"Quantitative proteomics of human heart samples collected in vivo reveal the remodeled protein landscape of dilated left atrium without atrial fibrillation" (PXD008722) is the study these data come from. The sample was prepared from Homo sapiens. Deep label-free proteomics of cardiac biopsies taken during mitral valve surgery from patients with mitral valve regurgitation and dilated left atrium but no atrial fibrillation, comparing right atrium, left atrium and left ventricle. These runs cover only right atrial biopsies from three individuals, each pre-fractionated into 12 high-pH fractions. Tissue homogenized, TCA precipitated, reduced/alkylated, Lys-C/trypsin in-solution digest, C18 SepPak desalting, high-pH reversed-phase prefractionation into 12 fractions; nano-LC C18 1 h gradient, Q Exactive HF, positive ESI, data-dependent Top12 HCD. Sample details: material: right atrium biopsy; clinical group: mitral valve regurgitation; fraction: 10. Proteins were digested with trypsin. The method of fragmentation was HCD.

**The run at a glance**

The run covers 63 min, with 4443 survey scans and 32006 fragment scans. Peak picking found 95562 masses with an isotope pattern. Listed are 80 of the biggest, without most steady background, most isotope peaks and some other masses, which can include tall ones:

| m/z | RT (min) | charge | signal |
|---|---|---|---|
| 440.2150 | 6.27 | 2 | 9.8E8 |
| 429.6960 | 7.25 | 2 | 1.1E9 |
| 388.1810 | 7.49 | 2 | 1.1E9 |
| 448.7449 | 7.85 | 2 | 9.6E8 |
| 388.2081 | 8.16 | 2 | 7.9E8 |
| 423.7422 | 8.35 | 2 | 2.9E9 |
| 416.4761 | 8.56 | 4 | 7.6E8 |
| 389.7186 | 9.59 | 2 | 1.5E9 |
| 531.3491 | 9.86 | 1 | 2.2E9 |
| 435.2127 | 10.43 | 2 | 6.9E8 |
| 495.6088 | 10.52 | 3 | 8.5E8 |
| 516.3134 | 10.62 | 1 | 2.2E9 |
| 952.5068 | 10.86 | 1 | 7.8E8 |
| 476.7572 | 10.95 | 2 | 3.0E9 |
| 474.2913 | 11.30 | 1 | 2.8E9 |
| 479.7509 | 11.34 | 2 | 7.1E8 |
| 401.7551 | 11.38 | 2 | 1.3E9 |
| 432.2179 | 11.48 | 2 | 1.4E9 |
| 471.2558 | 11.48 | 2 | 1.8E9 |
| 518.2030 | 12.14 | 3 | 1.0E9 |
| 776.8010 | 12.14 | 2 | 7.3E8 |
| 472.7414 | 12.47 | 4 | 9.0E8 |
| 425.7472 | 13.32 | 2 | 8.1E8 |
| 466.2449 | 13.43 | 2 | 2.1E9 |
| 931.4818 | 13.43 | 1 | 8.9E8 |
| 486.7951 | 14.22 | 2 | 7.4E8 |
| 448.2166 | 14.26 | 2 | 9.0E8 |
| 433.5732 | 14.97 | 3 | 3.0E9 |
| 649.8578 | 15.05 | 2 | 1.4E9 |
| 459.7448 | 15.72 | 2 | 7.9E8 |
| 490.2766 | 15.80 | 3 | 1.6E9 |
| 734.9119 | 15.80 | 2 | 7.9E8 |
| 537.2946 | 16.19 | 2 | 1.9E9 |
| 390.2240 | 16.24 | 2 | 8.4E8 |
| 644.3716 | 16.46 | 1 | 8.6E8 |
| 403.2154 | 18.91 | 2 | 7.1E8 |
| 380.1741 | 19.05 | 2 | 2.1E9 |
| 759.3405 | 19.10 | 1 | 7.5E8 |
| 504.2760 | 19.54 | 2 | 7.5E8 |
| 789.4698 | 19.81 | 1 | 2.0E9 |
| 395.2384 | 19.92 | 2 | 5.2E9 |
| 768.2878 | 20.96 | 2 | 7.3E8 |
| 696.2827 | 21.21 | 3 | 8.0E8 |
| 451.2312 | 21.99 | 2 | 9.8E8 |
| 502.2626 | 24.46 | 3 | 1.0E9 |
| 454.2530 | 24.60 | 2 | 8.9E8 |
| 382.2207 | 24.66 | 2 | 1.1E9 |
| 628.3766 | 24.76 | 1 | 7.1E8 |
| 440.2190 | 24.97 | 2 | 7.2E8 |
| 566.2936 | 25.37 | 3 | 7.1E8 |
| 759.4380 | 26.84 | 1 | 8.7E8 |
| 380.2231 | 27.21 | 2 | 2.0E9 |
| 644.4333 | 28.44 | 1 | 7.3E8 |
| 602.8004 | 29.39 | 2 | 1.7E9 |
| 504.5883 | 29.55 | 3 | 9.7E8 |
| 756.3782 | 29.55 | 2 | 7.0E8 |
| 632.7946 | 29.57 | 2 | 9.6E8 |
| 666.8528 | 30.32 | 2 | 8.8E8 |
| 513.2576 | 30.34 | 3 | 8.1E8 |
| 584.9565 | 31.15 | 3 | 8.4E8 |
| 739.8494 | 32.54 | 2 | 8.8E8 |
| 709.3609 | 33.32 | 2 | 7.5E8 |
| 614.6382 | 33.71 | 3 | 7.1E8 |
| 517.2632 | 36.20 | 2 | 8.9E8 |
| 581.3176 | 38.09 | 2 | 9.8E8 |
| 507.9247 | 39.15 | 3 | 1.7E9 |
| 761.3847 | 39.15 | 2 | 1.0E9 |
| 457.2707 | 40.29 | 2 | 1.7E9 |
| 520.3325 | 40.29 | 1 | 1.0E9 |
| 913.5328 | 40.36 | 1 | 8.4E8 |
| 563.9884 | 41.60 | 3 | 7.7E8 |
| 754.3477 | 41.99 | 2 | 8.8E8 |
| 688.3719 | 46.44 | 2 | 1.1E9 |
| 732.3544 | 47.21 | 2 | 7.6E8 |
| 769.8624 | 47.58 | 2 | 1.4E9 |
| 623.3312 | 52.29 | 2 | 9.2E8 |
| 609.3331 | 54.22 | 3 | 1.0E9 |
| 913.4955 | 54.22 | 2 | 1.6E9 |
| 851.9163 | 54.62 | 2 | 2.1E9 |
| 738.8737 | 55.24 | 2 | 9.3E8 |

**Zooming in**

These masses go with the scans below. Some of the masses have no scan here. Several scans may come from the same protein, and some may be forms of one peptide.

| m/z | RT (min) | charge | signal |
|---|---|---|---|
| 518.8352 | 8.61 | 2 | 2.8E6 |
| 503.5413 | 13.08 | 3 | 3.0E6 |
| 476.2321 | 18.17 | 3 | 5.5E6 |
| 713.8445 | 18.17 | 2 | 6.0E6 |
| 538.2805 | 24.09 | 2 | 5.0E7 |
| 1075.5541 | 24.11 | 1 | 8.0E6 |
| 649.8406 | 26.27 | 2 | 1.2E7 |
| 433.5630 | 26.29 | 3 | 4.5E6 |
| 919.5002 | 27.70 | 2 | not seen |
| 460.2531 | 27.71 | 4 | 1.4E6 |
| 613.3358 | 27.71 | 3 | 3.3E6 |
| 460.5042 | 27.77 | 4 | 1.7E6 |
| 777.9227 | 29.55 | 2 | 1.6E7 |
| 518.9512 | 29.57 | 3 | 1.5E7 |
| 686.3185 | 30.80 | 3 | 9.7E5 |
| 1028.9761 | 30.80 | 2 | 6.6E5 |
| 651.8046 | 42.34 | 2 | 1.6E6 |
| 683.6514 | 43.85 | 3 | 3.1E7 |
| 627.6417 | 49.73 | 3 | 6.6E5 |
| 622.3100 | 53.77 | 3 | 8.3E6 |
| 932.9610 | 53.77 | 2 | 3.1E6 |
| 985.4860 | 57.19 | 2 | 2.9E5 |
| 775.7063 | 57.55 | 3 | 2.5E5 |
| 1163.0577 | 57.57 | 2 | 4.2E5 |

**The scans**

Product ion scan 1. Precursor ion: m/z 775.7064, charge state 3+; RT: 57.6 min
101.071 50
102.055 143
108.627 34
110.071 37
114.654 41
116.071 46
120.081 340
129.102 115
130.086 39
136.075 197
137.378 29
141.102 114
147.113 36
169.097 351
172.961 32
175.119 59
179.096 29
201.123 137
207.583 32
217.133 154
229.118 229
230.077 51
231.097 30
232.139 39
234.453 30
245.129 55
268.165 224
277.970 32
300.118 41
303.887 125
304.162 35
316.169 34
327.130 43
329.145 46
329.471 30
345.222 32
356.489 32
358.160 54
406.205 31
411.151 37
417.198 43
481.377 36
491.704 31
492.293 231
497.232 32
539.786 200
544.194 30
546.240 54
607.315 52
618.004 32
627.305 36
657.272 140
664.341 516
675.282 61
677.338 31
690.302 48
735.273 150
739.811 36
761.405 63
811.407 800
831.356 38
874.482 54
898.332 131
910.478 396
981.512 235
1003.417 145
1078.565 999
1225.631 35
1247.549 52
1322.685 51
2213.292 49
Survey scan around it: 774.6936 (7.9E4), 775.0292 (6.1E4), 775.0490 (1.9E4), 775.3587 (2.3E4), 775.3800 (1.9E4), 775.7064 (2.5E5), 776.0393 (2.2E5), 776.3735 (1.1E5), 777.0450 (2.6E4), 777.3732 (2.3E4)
What it could be:
- VEESTQ(deam)VGGDPFPAVFGDFLGR - 99%
Interpreted peaks: 175.119 = y1, 232.139 = y2, 345.222 = y3, 492.293 = y4, 607.315 = y5, 304.162 = y5(2+), 664.341 = y6, 811.407 = y7, 406.205 = y7(2+), 910.478 = y8, 981.512 = y9, 1078.565 = y10, 539.786 = y10(2+), 1225.631 = y11, 1322.685 = y12, 229.118 = b2, 358.160 = b3, 546.240 = b5, 675.282 = b6, 1003.417 = b10, 1247.549 = b12, 657.272 = b6-H2O, 201.123 = a2, 141.102 = internal PA-CO, 169.097 = internal PA, 217.133 = internal PF-CO, 230.077 = internal GGD, 231.097 = internal TQ(deam), 245.129 = internal PF, 268.165 = internal PAV, 327.130 = internal GGDP, 329.145 = internal VGGD, 417.198 = internal STQ(deam)V, 102.055 = immonium E, 120.081 = immonium F

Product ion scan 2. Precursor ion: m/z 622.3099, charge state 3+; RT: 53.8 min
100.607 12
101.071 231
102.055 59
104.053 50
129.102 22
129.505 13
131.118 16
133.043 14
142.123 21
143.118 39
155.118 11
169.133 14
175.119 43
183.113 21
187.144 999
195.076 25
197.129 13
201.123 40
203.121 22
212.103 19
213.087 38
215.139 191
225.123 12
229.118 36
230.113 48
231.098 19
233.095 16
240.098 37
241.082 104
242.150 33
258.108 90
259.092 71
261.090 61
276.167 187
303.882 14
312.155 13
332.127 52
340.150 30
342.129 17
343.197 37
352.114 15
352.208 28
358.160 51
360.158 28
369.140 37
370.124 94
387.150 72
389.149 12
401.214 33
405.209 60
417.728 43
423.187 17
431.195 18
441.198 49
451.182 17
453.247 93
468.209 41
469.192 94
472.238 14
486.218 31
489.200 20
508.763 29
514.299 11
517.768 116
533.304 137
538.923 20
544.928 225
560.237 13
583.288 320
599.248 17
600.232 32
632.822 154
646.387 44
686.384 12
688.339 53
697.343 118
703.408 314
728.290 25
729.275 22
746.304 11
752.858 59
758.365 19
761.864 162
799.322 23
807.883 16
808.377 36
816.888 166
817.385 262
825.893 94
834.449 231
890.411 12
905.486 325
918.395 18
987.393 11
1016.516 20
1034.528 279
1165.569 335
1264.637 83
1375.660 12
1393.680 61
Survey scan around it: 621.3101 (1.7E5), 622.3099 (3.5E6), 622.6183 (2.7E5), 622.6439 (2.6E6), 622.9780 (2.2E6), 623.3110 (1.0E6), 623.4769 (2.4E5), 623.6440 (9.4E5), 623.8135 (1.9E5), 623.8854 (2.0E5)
What it could be:
- TLQEEVMEAMGIKETR - 99%
Interpreted peaks: 175.119 = y1, 276.167 = y2, 405.209 = y3, 533.304 = y4, 646.387 = y5, 703.408 = y6, 352.208 = y6(2+), 834.449 = y7, 417.728 = y7(2+), 905.486 = y8, 453.247 = y8(2+), 1034.528 = y9, 517.768 = y9(2+), 1165.569 = y10, 583.288 = y10(2+), 1264.637 = y11, 632.822 = y11(2+), 1393.680 = y12, 697.343 = y12(2+), 761.864 = y13(2+), 825.893 = y14(2+), 215.139 = b2, 343.197 = b3, 472.238 = b4, 686.384 = y6-NH3, 1016.516 = y9-H2O, 508.763 = y9-H2O(2+), 1375.660 = y12-H2O, 688.339 = y12-H2O(2+), 752.858 = y13-H2O(2+), 816.888 = y14-H2O(2+), 817.385 = y14-NH3(2+), 197.129 = b2-H2O, 187.144 = a2, 201.123 = internal EV-CO, 213.087 = internal ET-H2O, 229.118 = internal EV, 230.113 = internal QE-CO, 231.098 = internal ET, 233.095 = internal ME-CO, 240.098 = internal QE-H2O, 241.082 = internal EE-H2O, 242.150 = internal LQ, 258.108 = internal QE, 259.092 = internal EE, 261.090 = internal ME, 332.127 = internal MEA, 340.150 = internal EEV-H2O, 358.160 = internal EEV, 360.158 = internal EVM, 369.140 = internal QEE-H2O, 387.150 = internal QEE, 389.149 = internal EAMG, 431.195 = internal VMEA, 486.218 = internal QEEV, 489.200 = internal EEVM, 101.071 = immonium Q, 102.055 = immonium E, 104.053 = immonium M

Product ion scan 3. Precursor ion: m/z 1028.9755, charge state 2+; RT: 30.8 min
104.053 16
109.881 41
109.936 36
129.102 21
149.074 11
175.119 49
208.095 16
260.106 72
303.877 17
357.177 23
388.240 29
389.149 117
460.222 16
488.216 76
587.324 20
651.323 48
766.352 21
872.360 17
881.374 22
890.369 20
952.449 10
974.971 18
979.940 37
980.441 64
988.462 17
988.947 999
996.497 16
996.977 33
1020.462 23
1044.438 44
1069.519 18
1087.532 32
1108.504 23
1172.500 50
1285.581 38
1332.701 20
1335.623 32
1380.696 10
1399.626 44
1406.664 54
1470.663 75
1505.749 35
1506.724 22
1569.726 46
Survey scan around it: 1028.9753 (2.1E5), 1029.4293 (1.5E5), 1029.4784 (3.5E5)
What it could be:
- MQEVVANLQYDDGSGM(ox)KR - 99%
Interpreted peaks: 175.119 = y1, 651.323 = y6, 766.352 = y7, 881.374 = y8, 1044.438 = y9, 1172.500 = y10, 1285.581 = y11, 1399.626 = y12, 1470.663 = y13, 1569.726 = y14, 260.106 = b2, 389.149 = b3, 488.216 = b4, 587.324 = y6-CH4SO, 980.441 = y9-CH4SO, 1108.504 = y10-CH4SO, 1335.623 = y12-CH4SO, 1406.664 = y13-CH4SO, 460.222 = a4, 996.977 = precursor-CH4SO(2+), 1020.462 = precursor-NH3(2+), 357.177 = internal QEV, 104.053 = immonium M

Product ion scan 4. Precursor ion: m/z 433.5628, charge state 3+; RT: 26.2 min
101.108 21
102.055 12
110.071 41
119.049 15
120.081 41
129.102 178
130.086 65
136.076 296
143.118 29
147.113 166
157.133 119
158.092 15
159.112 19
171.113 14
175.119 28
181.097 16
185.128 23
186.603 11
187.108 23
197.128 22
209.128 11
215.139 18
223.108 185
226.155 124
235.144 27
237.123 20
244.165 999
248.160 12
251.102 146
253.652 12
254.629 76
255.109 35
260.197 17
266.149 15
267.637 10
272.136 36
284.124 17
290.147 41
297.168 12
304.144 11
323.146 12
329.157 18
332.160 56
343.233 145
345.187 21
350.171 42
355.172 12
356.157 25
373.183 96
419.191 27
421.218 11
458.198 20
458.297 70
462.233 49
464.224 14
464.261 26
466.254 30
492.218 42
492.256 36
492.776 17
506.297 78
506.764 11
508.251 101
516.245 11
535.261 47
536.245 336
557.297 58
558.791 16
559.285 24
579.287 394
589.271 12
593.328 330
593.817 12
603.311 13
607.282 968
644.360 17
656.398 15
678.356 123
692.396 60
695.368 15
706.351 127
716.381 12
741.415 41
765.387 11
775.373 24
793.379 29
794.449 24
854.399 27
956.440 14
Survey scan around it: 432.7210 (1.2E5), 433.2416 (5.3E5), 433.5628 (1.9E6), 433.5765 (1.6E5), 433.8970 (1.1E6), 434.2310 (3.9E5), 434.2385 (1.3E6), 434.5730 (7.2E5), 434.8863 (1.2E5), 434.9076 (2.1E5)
What it could be:
- DRTYAVSYVPK - 99%
Interpreted peaks: 147.113 = y1, 244.165 = y2, 343.233 = y3, 506.297 = y4, 253.652 = y4(2+), 593.328 = y5, 297.168 = y5(2+), 692.396 = y6, 272.136 = b2, 373.183 = b3, 536.245 = b4, 607.282 = b5, 304.144 = b5(2+), 706.351 = b6, 793.379 = b7, 956.440 = b8, 129.102 = y1-H2O, 130.086 = y1-NH3, 226.155 = y2-H2O, 255.109 = b2-NH3, 355.172 = b3-H2O, 356.157 = b3-NH3, 589.271 = b5-H2O, 775.373 = b7-H2O, 345.187 = a3, 508.251 = a4, 579.287 = a5, 678.356 = a6, 765.387 = a7, 143.118 = internal AV-CO, 159.112 = internal VS-CO, 171.113 = internal AV, 187.108 = internal VS, 197.128 = internal VP, 223.108 = internal SY-CO, 251.102 = internal SY, 332.160 = internal VSY-H2O, 350.171 = internal VSY, 421.218 = internal RTY, 492.256 = internal RTYA, 101.108 = immonium K, 136.076 = immonium Y

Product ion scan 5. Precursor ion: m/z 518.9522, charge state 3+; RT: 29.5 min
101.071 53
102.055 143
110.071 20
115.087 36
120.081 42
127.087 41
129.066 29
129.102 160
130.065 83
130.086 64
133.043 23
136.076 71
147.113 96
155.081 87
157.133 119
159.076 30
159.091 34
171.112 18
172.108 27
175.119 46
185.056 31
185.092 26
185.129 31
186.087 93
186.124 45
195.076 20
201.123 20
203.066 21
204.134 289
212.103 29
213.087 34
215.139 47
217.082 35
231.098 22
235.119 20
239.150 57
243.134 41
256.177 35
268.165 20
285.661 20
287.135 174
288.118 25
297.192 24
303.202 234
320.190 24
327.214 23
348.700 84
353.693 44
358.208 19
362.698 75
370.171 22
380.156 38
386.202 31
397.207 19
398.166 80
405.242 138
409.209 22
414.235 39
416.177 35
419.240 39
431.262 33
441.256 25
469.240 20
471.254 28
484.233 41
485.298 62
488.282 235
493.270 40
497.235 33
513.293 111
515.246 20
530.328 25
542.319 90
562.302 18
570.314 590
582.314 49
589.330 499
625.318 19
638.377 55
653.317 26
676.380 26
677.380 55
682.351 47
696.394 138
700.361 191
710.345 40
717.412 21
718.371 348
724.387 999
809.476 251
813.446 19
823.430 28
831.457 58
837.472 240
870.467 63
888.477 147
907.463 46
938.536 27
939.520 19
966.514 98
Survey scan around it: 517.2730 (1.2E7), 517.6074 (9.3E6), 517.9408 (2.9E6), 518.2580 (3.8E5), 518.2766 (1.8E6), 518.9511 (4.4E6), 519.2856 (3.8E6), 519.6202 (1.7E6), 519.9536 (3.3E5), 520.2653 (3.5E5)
What it could be:
- VRAWGPGLETGQVGK - 99%
Interpreted peaks: 147.113 = y1, 204.134 = y2, 303.202 = y3, 431.262 = y4, 488.282 = y5, 589.330 = y6, 718.371 = y7, 831.457 = y8, 888.477 = y9, 493.270 = y10(2+), 256.177 = b2, 327.214 = b3, 513.293 = b4, 570.314 = b5, 285.661 = b5(2+), 724.387 = b7, 362.698 = b7(2+), 837.472 = b8, 419.240 = b8(2+), 966.514 = b9, 129.102 = y1-H2O, 130.086 = y1-NH3, 186.124 = y2-H2O, 414.235 = y4-NH3, 471.254 = y5-NH3, 700.361 = y7-H2O, 813.446 = y8-H2O, 870.467 = y9-H2O, 239.150 = b2-NH3, 120.081 = b2-NH3(2+), 353.693 = b7-H2O(2+), 485.298 = a4, 542.319 = a5, 696.394 = a7, 809.476 = a8, 127.087 = internal GP-CO, 155.081 = internal GP, 159.076 = internal TG, 171.112 = internal GL, 186.087 = internal GQ, 212.103 = internal GPG, 213.087 = internal ET-H2O, 215.139 = internal LE-CO, 231.098 = internal ET, 243.134 = internal LE, 268.165 = internal PGL, 287.135 = internal TGQ, 288.118 = internal ETG, 386.202 = internal TGQV, 397.207 = internal PGLE, 416.177 = internal ETGQ, 101.071 = immonium Q, 102.055 = immonium E, 159.091 = immonium W

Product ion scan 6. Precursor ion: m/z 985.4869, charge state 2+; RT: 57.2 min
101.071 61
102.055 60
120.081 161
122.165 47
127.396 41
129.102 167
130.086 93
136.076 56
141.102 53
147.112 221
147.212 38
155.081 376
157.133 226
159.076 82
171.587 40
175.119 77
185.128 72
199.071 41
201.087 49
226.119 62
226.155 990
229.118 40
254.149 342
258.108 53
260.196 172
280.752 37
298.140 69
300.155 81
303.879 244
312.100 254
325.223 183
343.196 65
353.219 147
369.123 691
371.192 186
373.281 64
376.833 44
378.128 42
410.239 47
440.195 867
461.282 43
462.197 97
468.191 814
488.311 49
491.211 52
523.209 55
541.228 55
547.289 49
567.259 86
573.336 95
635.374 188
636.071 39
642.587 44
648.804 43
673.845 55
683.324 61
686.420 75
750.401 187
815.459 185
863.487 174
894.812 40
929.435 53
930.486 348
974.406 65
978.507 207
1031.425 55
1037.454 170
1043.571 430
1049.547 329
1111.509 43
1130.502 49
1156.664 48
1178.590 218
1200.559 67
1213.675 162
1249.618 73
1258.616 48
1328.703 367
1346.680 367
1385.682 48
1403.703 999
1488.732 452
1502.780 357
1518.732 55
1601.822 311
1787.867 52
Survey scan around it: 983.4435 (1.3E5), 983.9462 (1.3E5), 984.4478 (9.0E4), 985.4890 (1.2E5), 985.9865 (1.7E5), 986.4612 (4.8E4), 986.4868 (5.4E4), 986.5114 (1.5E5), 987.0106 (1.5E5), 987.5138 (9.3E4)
What it could be:
- C(pyrocam)APGVVGPAEADIDFDIIK - 70%
Interpreted peaks: 147.112 = y1, 260.196 = y2, 373.281 = y3, 488.311 = y4, 635.374 = y5, 750.401 = y6, 863.487 = y7, 978.507 = y8, 1049.547 = y9, 1178.590 = y10, 1249.618 = y11, 1346.680 = y12, 673.845 = y12(2+), 1403.703 = y13, 1502.780 = y14, 1601.822 = y15, 312.100 = b3, 369.123 = b4, 468.191 = b5, 567.259 = b6, 129.102 = y1-H2O, 130.086 = y1-NH3, 1385.682 = y13-H2O, 440.195 = a5, 155.081 = internal PG, 201.087 = internal AE, 226.119 = internal APG, 229.118 = internal DI, 254.149 = internal PGV, 298.140 = internal PAE, 300.155 = internal ADI, 353.219 = internal PGVV, 378.128 = internal DFD, 410.239 = internal PGVVG, 491.211 = internal DIDF, 102.055 = immonium E, 120.081 = immonium F

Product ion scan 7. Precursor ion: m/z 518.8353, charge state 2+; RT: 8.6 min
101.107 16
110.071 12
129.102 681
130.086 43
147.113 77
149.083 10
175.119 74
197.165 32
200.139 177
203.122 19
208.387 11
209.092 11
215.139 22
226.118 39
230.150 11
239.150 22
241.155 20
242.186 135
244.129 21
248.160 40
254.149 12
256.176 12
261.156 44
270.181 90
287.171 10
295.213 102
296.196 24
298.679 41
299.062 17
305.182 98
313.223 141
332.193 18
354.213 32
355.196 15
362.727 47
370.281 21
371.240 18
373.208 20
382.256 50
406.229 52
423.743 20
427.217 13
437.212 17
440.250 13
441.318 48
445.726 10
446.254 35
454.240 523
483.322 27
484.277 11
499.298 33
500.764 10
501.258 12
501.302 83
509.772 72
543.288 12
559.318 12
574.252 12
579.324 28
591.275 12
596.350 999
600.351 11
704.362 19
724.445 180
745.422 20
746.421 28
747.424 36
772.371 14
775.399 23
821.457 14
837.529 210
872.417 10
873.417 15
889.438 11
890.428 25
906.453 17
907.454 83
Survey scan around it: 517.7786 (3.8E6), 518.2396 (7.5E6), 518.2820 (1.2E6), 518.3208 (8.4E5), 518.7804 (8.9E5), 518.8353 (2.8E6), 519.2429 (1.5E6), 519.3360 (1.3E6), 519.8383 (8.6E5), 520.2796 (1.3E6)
What it could be:
- AKLKPGAPVR - 99%
Interpreted peaks: 175.119 = y1, 371.240 = y3, 499.298 = y5, 596.350 = y6, 298.679 = y6(2+), 724.445 = y7, 362.727 = y7(2+), 837.529 = y8, 200.139 = b2, 313.223 = b3, 441.318 = b4, 256.176 = y2-H2O, 354.213 = y3-NH3, 579.324 = y6-NH3, 295.213 = b3-H2O, 296.196 = b3-NH3, 226.118 = internal PGA, 242.186 = internal KL, 370.281 = internal KLK, 101.107 = immonium K

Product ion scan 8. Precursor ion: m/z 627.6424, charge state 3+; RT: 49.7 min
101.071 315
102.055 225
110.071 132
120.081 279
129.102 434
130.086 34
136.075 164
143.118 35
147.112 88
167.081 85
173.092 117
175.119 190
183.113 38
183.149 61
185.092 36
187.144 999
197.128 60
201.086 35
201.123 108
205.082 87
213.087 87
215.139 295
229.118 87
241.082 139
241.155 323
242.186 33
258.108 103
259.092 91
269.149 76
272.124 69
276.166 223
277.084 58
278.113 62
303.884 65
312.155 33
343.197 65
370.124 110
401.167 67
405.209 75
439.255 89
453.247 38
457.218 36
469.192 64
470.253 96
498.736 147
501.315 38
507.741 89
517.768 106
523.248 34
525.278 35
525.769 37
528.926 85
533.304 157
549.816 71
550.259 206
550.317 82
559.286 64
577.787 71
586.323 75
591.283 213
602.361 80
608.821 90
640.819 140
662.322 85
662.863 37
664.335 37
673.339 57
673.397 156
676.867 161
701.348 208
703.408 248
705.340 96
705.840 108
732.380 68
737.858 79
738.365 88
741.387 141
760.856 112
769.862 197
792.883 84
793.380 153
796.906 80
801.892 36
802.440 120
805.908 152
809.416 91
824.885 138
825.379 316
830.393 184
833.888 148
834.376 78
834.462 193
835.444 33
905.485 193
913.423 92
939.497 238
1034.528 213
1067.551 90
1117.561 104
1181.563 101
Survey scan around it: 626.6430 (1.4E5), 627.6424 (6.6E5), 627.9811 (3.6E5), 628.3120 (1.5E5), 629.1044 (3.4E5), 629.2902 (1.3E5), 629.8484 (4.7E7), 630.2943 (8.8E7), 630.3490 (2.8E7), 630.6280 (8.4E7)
Relative to scan 2, the neutral mass is about 16.00 Da heavier. Shared peaks include scan 2's y2, y3, y4, y6, y8, y8(2+), y9 and y9(2+). Moved by the same mass, divided by the ion's charge: scan 2's y10 to 1181.563, y10(2+) to 591.283, y11(2+) to 640.819, y12(2+) to 705.340, y13(2+) to 769.862.
What it could be:
- TLQEEVM(ox)EAMGIKETR - 99%
Interpreted peaks: 175.119 = y1, 276.166 = y2, 405.209 = y3, 533.304 = y4, 703.408 = y6, 905.485 = y8, 453.247 = y8(2+), 1034.528 = y9, 517.768 = y9(2+), 1181.563 = y10, 591.283 = y10(2+), 640.819 = y11(2+), 705.340 = y12(2+), 769.862 = y13(2+), 833.888 = y14(2+), 215.139 = b2, 343.197 = b3, 1117.561 = y10-CH4SO, 559.286 = y10-CH4SO(2+), 608.821 = y11-CH4SO(2+), 673.339 = y12-CH4SO(2+), 737.858 = y13-CH4SO(2+), 760.856 = y13-H2O(2+), 801.892 = y14-CH4SO(2+), 824.885 = y14-H2O(2+), 825.379 = y14-NH3(2+), 197.128 = b2-H2O, 187.144 = a2, 101.071 = immonium Q, 102.055 = immonium E, 705.840 = y12(2+) iso1, 738.365 = y13-CH4SO(2+) iso1

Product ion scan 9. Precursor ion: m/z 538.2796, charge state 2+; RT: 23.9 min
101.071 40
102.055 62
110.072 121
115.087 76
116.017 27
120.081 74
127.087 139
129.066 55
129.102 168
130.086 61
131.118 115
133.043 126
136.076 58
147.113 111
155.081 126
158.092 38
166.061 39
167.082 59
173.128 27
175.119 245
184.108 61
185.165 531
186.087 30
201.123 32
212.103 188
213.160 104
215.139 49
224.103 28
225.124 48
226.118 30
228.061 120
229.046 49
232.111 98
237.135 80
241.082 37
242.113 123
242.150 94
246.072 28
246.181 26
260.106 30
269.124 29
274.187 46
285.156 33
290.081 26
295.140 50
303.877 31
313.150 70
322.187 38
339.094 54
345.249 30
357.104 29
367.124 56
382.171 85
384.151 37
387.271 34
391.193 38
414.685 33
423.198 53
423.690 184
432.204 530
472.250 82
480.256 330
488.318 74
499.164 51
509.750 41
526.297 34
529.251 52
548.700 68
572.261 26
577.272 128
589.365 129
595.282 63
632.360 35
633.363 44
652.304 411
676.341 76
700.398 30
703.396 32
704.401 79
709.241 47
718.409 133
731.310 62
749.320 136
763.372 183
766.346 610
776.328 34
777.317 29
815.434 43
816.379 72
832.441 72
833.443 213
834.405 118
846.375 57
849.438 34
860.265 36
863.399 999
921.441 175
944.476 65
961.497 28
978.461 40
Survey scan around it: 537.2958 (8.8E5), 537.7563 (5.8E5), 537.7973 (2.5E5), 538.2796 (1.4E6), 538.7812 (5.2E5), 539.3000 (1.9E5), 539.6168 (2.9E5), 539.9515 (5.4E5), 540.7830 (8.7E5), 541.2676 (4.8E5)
What it could be:
- VIPNGDGTFR - 99%
Interpreted peaks: 175.119 = y1, 322.187 = y2, 480.256 = y4, 595.282 = y5, 652.304 = y6, 766.346 = y7, 863.399 = y8, 432.204 = y8(2+), 213.160 = b2, 158.092 = y1-NH3, 577.272 = y5-H2O, 749.320 = y7-NH3, 846.375 = y8-NH3, 423.198 = y8-H2O(2+), 423.690 = y8-NH3(2+), 185.165 = a2, 184.108 = internal PN-CO, 212.103 = internal PN, 269.124 = internal PNG, 384.151 = internal PNGD, 120.081 = immonium F
Further peaks fit a co-eluting peptide: IQEAGTEVVK (2+), giving 147.113 = y1, 242.150 = b2, 246.181 = y2, 345.249 = y3, 632.360 = y6, 703.396 = y7, 832.441 = y8

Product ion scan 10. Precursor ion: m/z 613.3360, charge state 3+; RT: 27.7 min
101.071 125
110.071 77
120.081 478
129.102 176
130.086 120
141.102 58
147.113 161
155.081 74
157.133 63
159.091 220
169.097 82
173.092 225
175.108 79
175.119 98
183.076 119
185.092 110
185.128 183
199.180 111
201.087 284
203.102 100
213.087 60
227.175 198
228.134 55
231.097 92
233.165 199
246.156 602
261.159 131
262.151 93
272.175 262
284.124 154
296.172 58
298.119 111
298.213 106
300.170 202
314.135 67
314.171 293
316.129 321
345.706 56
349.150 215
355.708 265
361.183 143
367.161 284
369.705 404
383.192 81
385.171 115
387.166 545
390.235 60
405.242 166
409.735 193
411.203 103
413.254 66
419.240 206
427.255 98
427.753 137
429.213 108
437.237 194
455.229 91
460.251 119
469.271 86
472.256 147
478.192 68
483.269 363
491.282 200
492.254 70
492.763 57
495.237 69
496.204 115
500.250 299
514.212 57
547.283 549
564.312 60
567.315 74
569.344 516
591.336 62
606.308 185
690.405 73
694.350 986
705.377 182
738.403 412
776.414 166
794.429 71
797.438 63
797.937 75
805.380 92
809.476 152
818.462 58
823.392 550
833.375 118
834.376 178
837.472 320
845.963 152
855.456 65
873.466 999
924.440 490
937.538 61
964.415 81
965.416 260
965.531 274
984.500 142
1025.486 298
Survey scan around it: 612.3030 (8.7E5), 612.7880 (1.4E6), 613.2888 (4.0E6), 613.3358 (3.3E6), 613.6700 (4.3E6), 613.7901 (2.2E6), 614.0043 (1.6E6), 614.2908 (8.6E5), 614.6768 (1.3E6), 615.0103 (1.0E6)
What it could be:
- FPTRVHVQPAVDTSGVK - 99%
Interpreted peaks: 147.113 = y1, 390.235 = y4, 491.282 = y5, 606.308 = y6, 705.377 = y7, 776.414 = y8, 873.466 = y9, 437.237 = y9(2+), 797.438 = y15(2+), 845.963 = y16(2+), 564.312 = y16(3+), 738.403 = b6, 369.705 = b6(2+), 837.472 = b7, 419.240 = b7(2+), 965.531 = b8, 483.269 = b8(2+), 567.315 = b10(2+), 129.102 = y1-H2O, 130.086 = y1-NH3, 855.456 = y9-H2O, 984.500 = y10-NH3, 809.476 = a7, 937.538 = a8, 383.192 = internal PAVD, 591.336 = internal PTRVH, 690.405 = internal PTRVHV, 101.071 = immonium Q, 110.071 = immonium H, 120.081 = immonium F, 797.937 = y15(2+) iso1
Further peaks fit a co-eluting peptide: EATTEFSVDAR (2+), giving 175.119 = y1, 201.087 = b2, 246.156 = y2, 361.183 = y3, 460.251 = y4, 547.283 = y5, 694.350 = y6, 823.392 = y7, 924.440 = y8, 1025.486 = y9

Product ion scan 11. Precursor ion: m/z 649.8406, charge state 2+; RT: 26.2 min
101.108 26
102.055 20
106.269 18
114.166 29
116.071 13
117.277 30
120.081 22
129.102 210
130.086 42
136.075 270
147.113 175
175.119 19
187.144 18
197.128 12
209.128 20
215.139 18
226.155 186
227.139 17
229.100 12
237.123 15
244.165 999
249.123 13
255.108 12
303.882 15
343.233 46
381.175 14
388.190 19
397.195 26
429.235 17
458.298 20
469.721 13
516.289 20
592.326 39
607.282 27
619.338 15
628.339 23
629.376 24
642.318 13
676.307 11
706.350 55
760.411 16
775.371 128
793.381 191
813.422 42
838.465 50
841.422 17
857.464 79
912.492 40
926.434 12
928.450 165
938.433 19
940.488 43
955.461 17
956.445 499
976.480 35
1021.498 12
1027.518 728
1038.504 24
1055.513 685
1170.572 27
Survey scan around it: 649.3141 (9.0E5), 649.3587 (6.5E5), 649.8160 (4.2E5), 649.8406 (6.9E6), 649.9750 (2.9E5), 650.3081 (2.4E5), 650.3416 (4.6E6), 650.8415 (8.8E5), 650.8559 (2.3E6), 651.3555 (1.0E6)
Same neutral mass as scan 4, at another charge and at about the same time. The peaks in common include that scan's b5, b6, b7, b8, y1, y2 and y3.
What it could be:
- DRTYAVSYVPK - 99%
Interpreted peaks: 147.113 = y1, 244.165 = y2, 343.233 = y3, 592.326 = y10(2+), 607.282 = b5, 706.350 = b6, 793.381 = b7, 397.195 = b7(2+), 956.445 = b8, 1055.513 = b9, 129.102 = y1-H2O, 130.086 = y1-NH3, 226.155 = y2-H2O, 227.139 = y2-NH3, 255.108 = b2-NH3, 775.371 = b7-H2O, 388.190 = b7-H2O(2+), 938.433 = b8-H2O, 469.721 = b8-H2O(2+), 928.450 = a8, 1027.518 = a9, 197.128 = internal VP, 101.108 = immonium K, 136.075 = immonium Y

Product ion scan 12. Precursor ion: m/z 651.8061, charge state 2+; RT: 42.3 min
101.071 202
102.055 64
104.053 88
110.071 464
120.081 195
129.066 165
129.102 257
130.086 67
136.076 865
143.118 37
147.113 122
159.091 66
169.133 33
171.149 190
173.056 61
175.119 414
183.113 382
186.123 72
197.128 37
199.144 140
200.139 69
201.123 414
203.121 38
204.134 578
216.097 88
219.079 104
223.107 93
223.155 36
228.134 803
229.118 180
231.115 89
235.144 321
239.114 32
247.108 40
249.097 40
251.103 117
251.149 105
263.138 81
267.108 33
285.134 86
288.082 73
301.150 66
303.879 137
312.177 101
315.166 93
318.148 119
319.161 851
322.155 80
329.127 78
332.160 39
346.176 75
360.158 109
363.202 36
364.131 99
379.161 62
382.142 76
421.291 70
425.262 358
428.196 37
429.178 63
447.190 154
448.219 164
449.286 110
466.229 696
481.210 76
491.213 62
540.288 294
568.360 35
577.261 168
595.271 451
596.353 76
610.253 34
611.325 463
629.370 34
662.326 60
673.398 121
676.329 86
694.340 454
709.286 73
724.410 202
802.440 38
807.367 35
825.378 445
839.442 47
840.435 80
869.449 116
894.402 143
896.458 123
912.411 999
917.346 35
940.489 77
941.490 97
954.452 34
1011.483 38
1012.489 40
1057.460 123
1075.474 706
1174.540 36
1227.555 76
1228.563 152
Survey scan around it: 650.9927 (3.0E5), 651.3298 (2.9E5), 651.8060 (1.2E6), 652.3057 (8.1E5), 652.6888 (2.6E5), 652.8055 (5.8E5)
What it could be:
- GAVYSMVEFN(deam)GK - 99%
Interpreted peaks: 147.113 = y1, 204.134 = y2, 319.161 = y3, 466.229 = y4, 595.271 = y5, 694.340 = y6, 825.378 = y7, 912.411 = y8, 1075.474 = y9, 1174.540 = y10, 129.066 = b2, 228.134 = b3, 129.102 = y1-H2O, 130.086 = y1-NH3, 186.123 = y2-H2O, 301.150 = y3-H2O, 448.219 = y4-H2O, 577.261 = y5-H2O, 676.329 = y6-H2O, 807.367 = y7-H2O, 894.402 = y8-H2O, 1057.460 = y9-H2O, 1228.563 = y11-NH3, 101.071 = a2, 200.139 = a3, 173.056 = internal N(deam)G, 201.123 = internal VE-CO, 203.121 = internal MV-CO, 219.079 = internal SM, 223.107 = internal YS-CO, 229.118 = internal VE, 231.115 = internal MV, 235.144 = internal VY-CO, 251.103 = internal YS, 263.138 = internal VY, 318.148 = internal SMV, 360.158 = internal MVE, 364.131 = internal YSM-H2O, 382.142 = internal YSM, 447.190 = internal SMVE, 481.210 = internal VYSM, 491.213 = internal VEFN(deam), 102.055 = immonium E, 104.053 = immonium M, 120.081 = immonium F, 136.076 = immonium Y

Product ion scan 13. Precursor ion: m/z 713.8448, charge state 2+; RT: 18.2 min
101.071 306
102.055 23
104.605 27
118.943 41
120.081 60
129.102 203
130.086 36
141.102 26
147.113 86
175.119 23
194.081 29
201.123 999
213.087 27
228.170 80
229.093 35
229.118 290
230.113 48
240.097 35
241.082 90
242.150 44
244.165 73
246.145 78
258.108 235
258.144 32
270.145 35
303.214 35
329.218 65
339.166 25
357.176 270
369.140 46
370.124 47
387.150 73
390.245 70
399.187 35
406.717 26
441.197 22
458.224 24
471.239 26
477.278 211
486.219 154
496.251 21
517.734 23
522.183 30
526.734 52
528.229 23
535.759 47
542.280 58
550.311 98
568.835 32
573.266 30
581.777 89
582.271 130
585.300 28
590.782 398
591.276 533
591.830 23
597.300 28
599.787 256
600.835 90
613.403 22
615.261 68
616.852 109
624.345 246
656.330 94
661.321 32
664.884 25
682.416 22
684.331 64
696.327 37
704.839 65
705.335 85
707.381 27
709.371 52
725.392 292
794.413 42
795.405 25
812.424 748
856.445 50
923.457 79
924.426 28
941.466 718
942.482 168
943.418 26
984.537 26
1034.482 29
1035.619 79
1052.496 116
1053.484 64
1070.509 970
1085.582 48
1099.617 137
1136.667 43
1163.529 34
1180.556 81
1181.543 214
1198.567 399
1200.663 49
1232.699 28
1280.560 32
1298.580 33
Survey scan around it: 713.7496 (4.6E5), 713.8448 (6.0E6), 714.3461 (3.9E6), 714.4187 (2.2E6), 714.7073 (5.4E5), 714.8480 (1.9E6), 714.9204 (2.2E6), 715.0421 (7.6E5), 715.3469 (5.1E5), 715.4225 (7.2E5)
What it could be:
- DIQEESTFSSRK - 99%
Interpreted peaks: 147.113 = y1, 303.214 = y2, 390.245 = y3, 477.278 = y4, 624.345 = y5, 725.392 = y6, 812.424 = y7, 406.717 = y7(2+), 941.466 = y8, 471.239 = y8(2+), 1070.509 = y9, 535.759 = y9(2+), 1198.567 = y10, 599.787 = y10(2+), 656.330 = y11(2+), 229.118 = b2, 357.176 = b3, 486.219 = b4, 615.261 = b5, 129.102 = y1-H2O, 130.086 = y1-NH3, 707.381 = y6-H2O, 794.413 = y7-H2O, 795.405 = y7-NH3, 923.457 = y8-H2O, 1052.496 = y9-H2O, 1053.484 = y9-NH3, 1180.556 = y10-H2O, 1181.543 = y10-NH3, 590.782 = y10-H2O(2+), 591.276 = y10-NH3(2+), 339.166 = b3-H2O, 201.123 = a2, 458.224 = a4, 704.839 = precursor-H2O(2+), 705.335 = precursor-NH3(2+), 230.113 = internal QE-CO, 240.097 = internal QE-H2O, 242.150 = internal IQ, 258.108 = internal QE, 369.140 = internal QEE-H2O, 387.150 = internal QEE, 101.071 = immonium Q, 102.055 = immonium E, 120.081 = immonium F
Further peaks fit a co-eluting peptide: VKTPEM(ox)IIQKPK (2+), giving 228.170 = b2, 244.165 = y2, 329.218 = b3, 613.403 = y5, 1099.617 = y9, 1200.663 = y10

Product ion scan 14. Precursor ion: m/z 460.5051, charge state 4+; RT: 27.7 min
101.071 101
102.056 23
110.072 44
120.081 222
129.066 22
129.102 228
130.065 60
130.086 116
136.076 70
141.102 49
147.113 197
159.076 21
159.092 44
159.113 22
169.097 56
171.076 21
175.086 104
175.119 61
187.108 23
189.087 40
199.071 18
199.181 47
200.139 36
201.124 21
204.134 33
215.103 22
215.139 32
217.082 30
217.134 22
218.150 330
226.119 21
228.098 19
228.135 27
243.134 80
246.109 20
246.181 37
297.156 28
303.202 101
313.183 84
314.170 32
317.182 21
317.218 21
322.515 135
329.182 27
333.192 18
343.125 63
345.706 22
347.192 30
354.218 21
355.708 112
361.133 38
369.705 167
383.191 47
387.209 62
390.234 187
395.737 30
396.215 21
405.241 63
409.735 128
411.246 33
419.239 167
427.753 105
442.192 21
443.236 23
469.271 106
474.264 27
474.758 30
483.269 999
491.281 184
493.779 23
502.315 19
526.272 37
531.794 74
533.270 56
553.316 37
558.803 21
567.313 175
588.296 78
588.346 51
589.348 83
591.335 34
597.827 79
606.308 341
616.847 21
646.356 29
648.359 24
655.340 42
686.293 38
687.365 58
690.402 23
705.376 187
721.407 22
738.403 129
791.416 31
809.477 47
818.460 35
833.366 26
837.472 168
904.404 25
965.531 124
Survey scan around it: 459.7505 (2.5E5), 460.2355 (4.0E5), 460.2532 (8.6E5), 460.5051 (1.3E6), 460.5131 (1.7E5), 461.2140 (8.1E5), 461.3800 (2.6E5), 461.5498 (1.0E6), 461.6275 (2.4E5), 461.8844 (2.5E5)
What it could be:
- FPTRVHVQPAVDTSGVK at M+1 - 99%
Interpreted peaks: 147.113 = y1, 246.181 = y2, 303.202 = y3, 390.234 = y4, 491.281 = y5, 606.308 = y6, 705.376 = y7, 738.403 = b6, 369.705 = b6(2+), 837.472 = b7, 419.239 = b7(2+), 965.531 = b8, 483.269 = b8(2+), 322.515 = b8(3+), 531.794 = b9(2+), 567.313 = b10(2+), 616.847 = b11(2+), 129.102 = y1-H2O, 130.086 = y1-NH3, 187.108 = y4-NH3(2+), 588.296 = y6-H2O, 687.365 = y7-H2O, 474.758 = b8-NH3(2+), 558.803 = b10-NH3(2+), 217.134 = a2, 809.477 = a7, 141.102 = internal PA-CO, 169.097 = internal PA, 171.076 = internal TS-H2O, 189.087 = internal TS, 199.071 = internal DT-H2O, 200.139 = internal VQ-CO, 215.103 = internal VD, 217.082 = internal DT, 226.119 = internal QP, 228.098 = internal TSG-H2O, 228.135 = internal VQ, 246.109 = internal TSG, 297.156 = internal QPA, 361.133 = internal DTSG, 383.191 = internal PAVD, 591.335 = internal PTRVH, 690.402 = internal PTRVHV, 101.071 = immonium Q, 110.072 = immonium H, 120.081 = immonium F

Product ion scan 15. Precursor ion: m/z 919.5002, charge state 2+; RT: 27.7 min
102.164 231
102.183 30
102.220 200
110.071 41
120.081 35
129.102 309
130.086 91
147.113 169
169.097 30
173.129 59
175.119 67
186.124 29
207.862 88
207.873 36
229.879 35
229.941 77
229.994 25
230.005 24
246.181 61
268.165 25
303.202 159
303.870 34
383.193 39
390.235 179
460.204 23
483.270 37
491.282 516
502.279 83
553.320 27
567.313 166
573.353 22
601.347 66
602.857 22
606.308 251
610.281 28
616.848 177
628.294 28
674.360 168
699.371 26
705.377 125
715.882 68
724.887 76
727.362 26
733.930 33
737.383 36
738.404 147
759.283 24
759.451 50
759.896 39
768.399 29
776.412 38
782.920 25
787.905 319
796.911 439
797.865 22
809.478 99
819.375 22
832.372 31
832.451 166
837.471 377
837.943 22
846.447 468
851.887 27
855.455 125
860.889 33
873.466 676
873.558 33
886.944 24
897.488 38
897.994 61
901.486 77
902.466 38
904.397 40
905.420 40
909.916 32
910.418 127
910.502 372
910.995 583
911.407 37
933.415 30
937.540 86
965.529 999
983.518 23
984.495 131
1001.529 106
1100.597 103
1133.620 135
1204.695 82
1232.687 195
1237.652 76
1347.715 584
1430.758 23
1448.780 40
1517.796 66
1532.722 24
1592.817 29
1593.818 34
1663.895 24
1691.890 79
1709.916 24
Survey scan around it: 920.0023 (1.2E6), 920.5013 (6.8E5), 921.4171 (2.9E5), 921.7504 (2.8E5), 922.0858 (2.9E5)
The same neutral mass as scan 10, in a different charge state and at about the same time. Shared peaks include that scan's b10(2+), y1, y4, y5, y6, y7, y8 and y9.
What it could be:
- FPTRVHVQPAVDTSGVK - 99%
Interpreted peaks: 147.113 = y1, 246.181 = y2, 303.202 = y3, 390.235 = y4, 491.282 = y5, 606.308 = y6, 705.377 = y7, 776.412 = y8, 873.466 = y9, 1001.529 = y10, 1100.597 = y11, 1237.652 = y12, 502.279 = b4, 601.347 = b5, 738.404 = b6, 837.471 = b7, 965.529 = b8, 483.270 = b8(2+), 1133.620 = b10, 567.313 = b10(2+), 1232.687 = b11, 616.848 = b11(2+), 1347.715 = b12, 674.360 = b12(2+), 724.887 = b13(2+), 768.399 = b14(2+), 1592.817 = b15, 796.911 = b15(2+), 1691.890 = b16, 846.447 = b16(2+), 129.102 = y1-H2O, 130.086 = y1-NH3, 855.455 = y9-H2O, 983.518 = y10-H2O, 984.495 = y10-NH3, 1430.758 = b13-H2O, 715.882 = b13-H2O(2+), 1517.796 = b14-H2O, 759.896 = b14-NH3(2+), 787.905 = b15-H2O(2+), 573.353 = a5, 809.478 = a7, 937.540 = a8, 1204.695 = a11, 1663.895 = a16, 910.502 = precursor-H2O(2+), 169.097 = internal PA, 268.165 = internal PAV, 383.193 = internal PAVD, 110.071 = immonium H, 120.081 = immonium F, 1593.818 = b15 iso1

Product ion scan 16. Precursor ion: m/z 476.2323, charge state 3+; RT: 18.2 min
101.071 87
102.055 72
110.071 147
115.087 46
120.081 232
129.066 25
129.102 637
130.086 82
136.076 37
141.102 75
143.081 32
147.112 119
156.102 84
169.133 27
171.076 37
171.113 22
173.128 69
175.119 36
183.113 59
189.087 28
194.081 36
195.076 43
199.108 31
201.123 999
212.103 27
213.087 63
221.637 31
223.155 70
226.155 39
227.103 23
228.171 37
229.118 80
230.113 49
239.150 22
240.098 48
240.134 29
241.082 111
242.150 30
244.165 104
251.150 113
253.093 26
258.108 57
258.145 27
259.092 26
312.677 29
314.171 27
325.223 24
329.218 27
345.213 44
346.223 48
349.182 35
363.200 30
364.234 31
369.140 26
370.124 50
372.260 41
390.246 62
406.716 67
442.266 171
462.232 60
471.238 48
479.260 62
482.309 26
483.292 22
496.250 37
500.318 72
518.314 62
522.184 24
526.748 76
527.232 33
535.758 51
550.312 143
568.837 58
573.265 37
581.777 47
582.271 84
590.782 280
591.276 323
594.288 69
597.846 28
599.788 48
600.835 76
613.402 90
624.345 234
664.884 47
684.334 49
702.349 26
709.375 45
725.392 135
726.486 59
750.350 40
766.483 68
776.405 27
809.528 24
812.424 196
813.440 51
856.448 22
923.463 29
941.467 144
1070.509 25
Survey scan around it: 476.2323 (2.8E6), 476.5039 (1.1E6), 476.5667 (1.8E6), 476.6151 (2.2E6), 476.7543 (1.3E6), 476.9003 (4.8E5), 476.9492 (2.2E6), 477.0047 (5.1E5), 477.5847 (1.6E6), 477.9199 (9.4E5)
Same neutral mass as scan 13, in a different charge state and at about the same time. Recurring here: that scan's y6, y7, y7(2+), y8, y8(2+), y9, y9(2+) and y10(2+).
What it could be:
- DIQEESTFSSRK - 99%
Interpreted peaks: 147.112 = y1, 390.246 = y3, 624.345 = y5, 312.677 = y5(2+), 725.392 = y6, 363.200 = y6(2+), 812.424 = y7, 406.716 = y7(2+), 941.467 = y8, 471.238 = y8(2+), 1070.509 = y9, 535.758 = y9(2+), 599.788 = y10(2+), 229.118 = b2, 129.102 = y1-H2O, 130.086 = y1-NH3, 923.463 = y8-H2O, 462.232 = y8-H2O(2+), 526.748 = y9-H2O(2+), 590.782 = y10-H2O(2+), 591.276 = y10-NH3(2+), 201.123 = a2, 171.076 = internal ST-H2O, 189.087 = internal ST, 230.113 = internal QE-CO, 240.098 = internal QE-H2O, 241.082 = internal EE-H2O, 242.150 = internal IQ, 258.108 = internal QE, 259.092 = internal EE, 101.071 = immonium Q, 102.055 = immonium E, 120.081 = immonium F

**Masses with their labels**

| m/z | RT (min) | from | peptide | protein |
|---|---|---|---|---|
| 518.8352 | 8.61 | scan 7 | AKLKPGAPVR | FLNC |
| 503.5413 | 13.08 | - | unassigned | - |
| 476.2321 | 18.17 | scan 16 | DIQEESTFSSRK | LRPPRC |
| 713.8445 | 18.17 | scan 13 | DIQEESTFSSRK | LRPPRC |
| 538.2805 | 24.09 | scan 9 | VIPNGDGTFR | FLNC |
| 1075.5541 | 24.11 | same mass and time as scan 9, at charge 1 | VIPNGDGTFR | FLNC |
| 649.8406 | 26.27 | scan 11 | DRTYAVSYVPK | FLNC |
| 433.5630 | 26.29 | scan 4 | DRTYAVSYVPK | FLNC |
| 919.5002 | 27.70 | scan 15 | FPTRVHVQPAVDTSGVK | FLNC |
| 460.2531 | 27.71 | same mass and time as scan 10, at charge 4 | FPTRVHVQPAVDTSGVK | FLNC |
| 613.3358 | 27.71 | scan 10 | FPTRVHVQPAVDTSGVK | FLNC |
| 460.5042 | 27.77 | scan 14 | FPTRVHVQPAVDTSGVK at M+1 | FLNC |
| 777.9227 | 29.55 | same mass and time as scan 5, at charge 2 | VRAWGPGLETGQVGK | FLNC |
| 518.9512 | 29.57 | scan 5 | VRAWGPGLETGQVGK | FLNC |
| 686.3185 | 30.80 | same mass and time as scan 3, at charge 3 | MQEVVANLQYDDGSGM(ox)KR | DDB1 |
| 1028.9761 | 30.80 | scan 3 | MQEVVANLQYDDGSGM(ox)KR | DDB1 |
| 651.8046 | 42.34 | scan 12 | GAVYSMVEFN(deam)GK | DDB1 |
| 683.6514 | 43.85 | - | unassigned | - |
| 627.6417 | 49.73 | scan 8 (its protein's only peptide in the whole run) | TLQEEVM(ox)EAMGIKETR | MRPL24 (rests on one peptide) |
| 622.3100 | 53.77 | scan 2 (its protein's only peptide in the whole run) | TLQEEVMEAMGIKETR | MRPL24 (rests on one peptide) |
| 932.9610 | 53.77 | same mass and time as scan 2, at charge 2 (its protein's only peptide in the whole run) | TLQEEVMEAMGIKETR | MRPL24 (rests on one peptide) |
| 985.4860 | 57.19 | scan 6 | C(pyrocam)APGVVGPAEADIDFDIIK (uncertain) | FLNC, if the peptide is right |
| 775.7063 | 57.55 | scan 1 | VEESTQ(deam)VGGDPFPAVFGDFLGR | FLNC |
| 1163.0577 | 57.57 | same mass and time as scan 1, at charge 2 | VEESTQ(deam)VGGDPFPAVFGDFLGR | FLNC |

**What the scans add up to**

- Scans 1, 4, 5, 7, 9, 10, 11, 14 and 15: 6 peptides of Filamin-C (FLNC, Q14315). These scans cover residues 260-269, 333-343, 574-588, 718-727, 1238-1254 and 2207-2228 of its 2725 residues. Scan 6 may belong here too.
- Scans 3 and 12: 2 peptides of DNA damage-binding protein 1 (DDB1, Q16531). These scans cover residues 868-879 and 1105-1122 of its 1140 residues.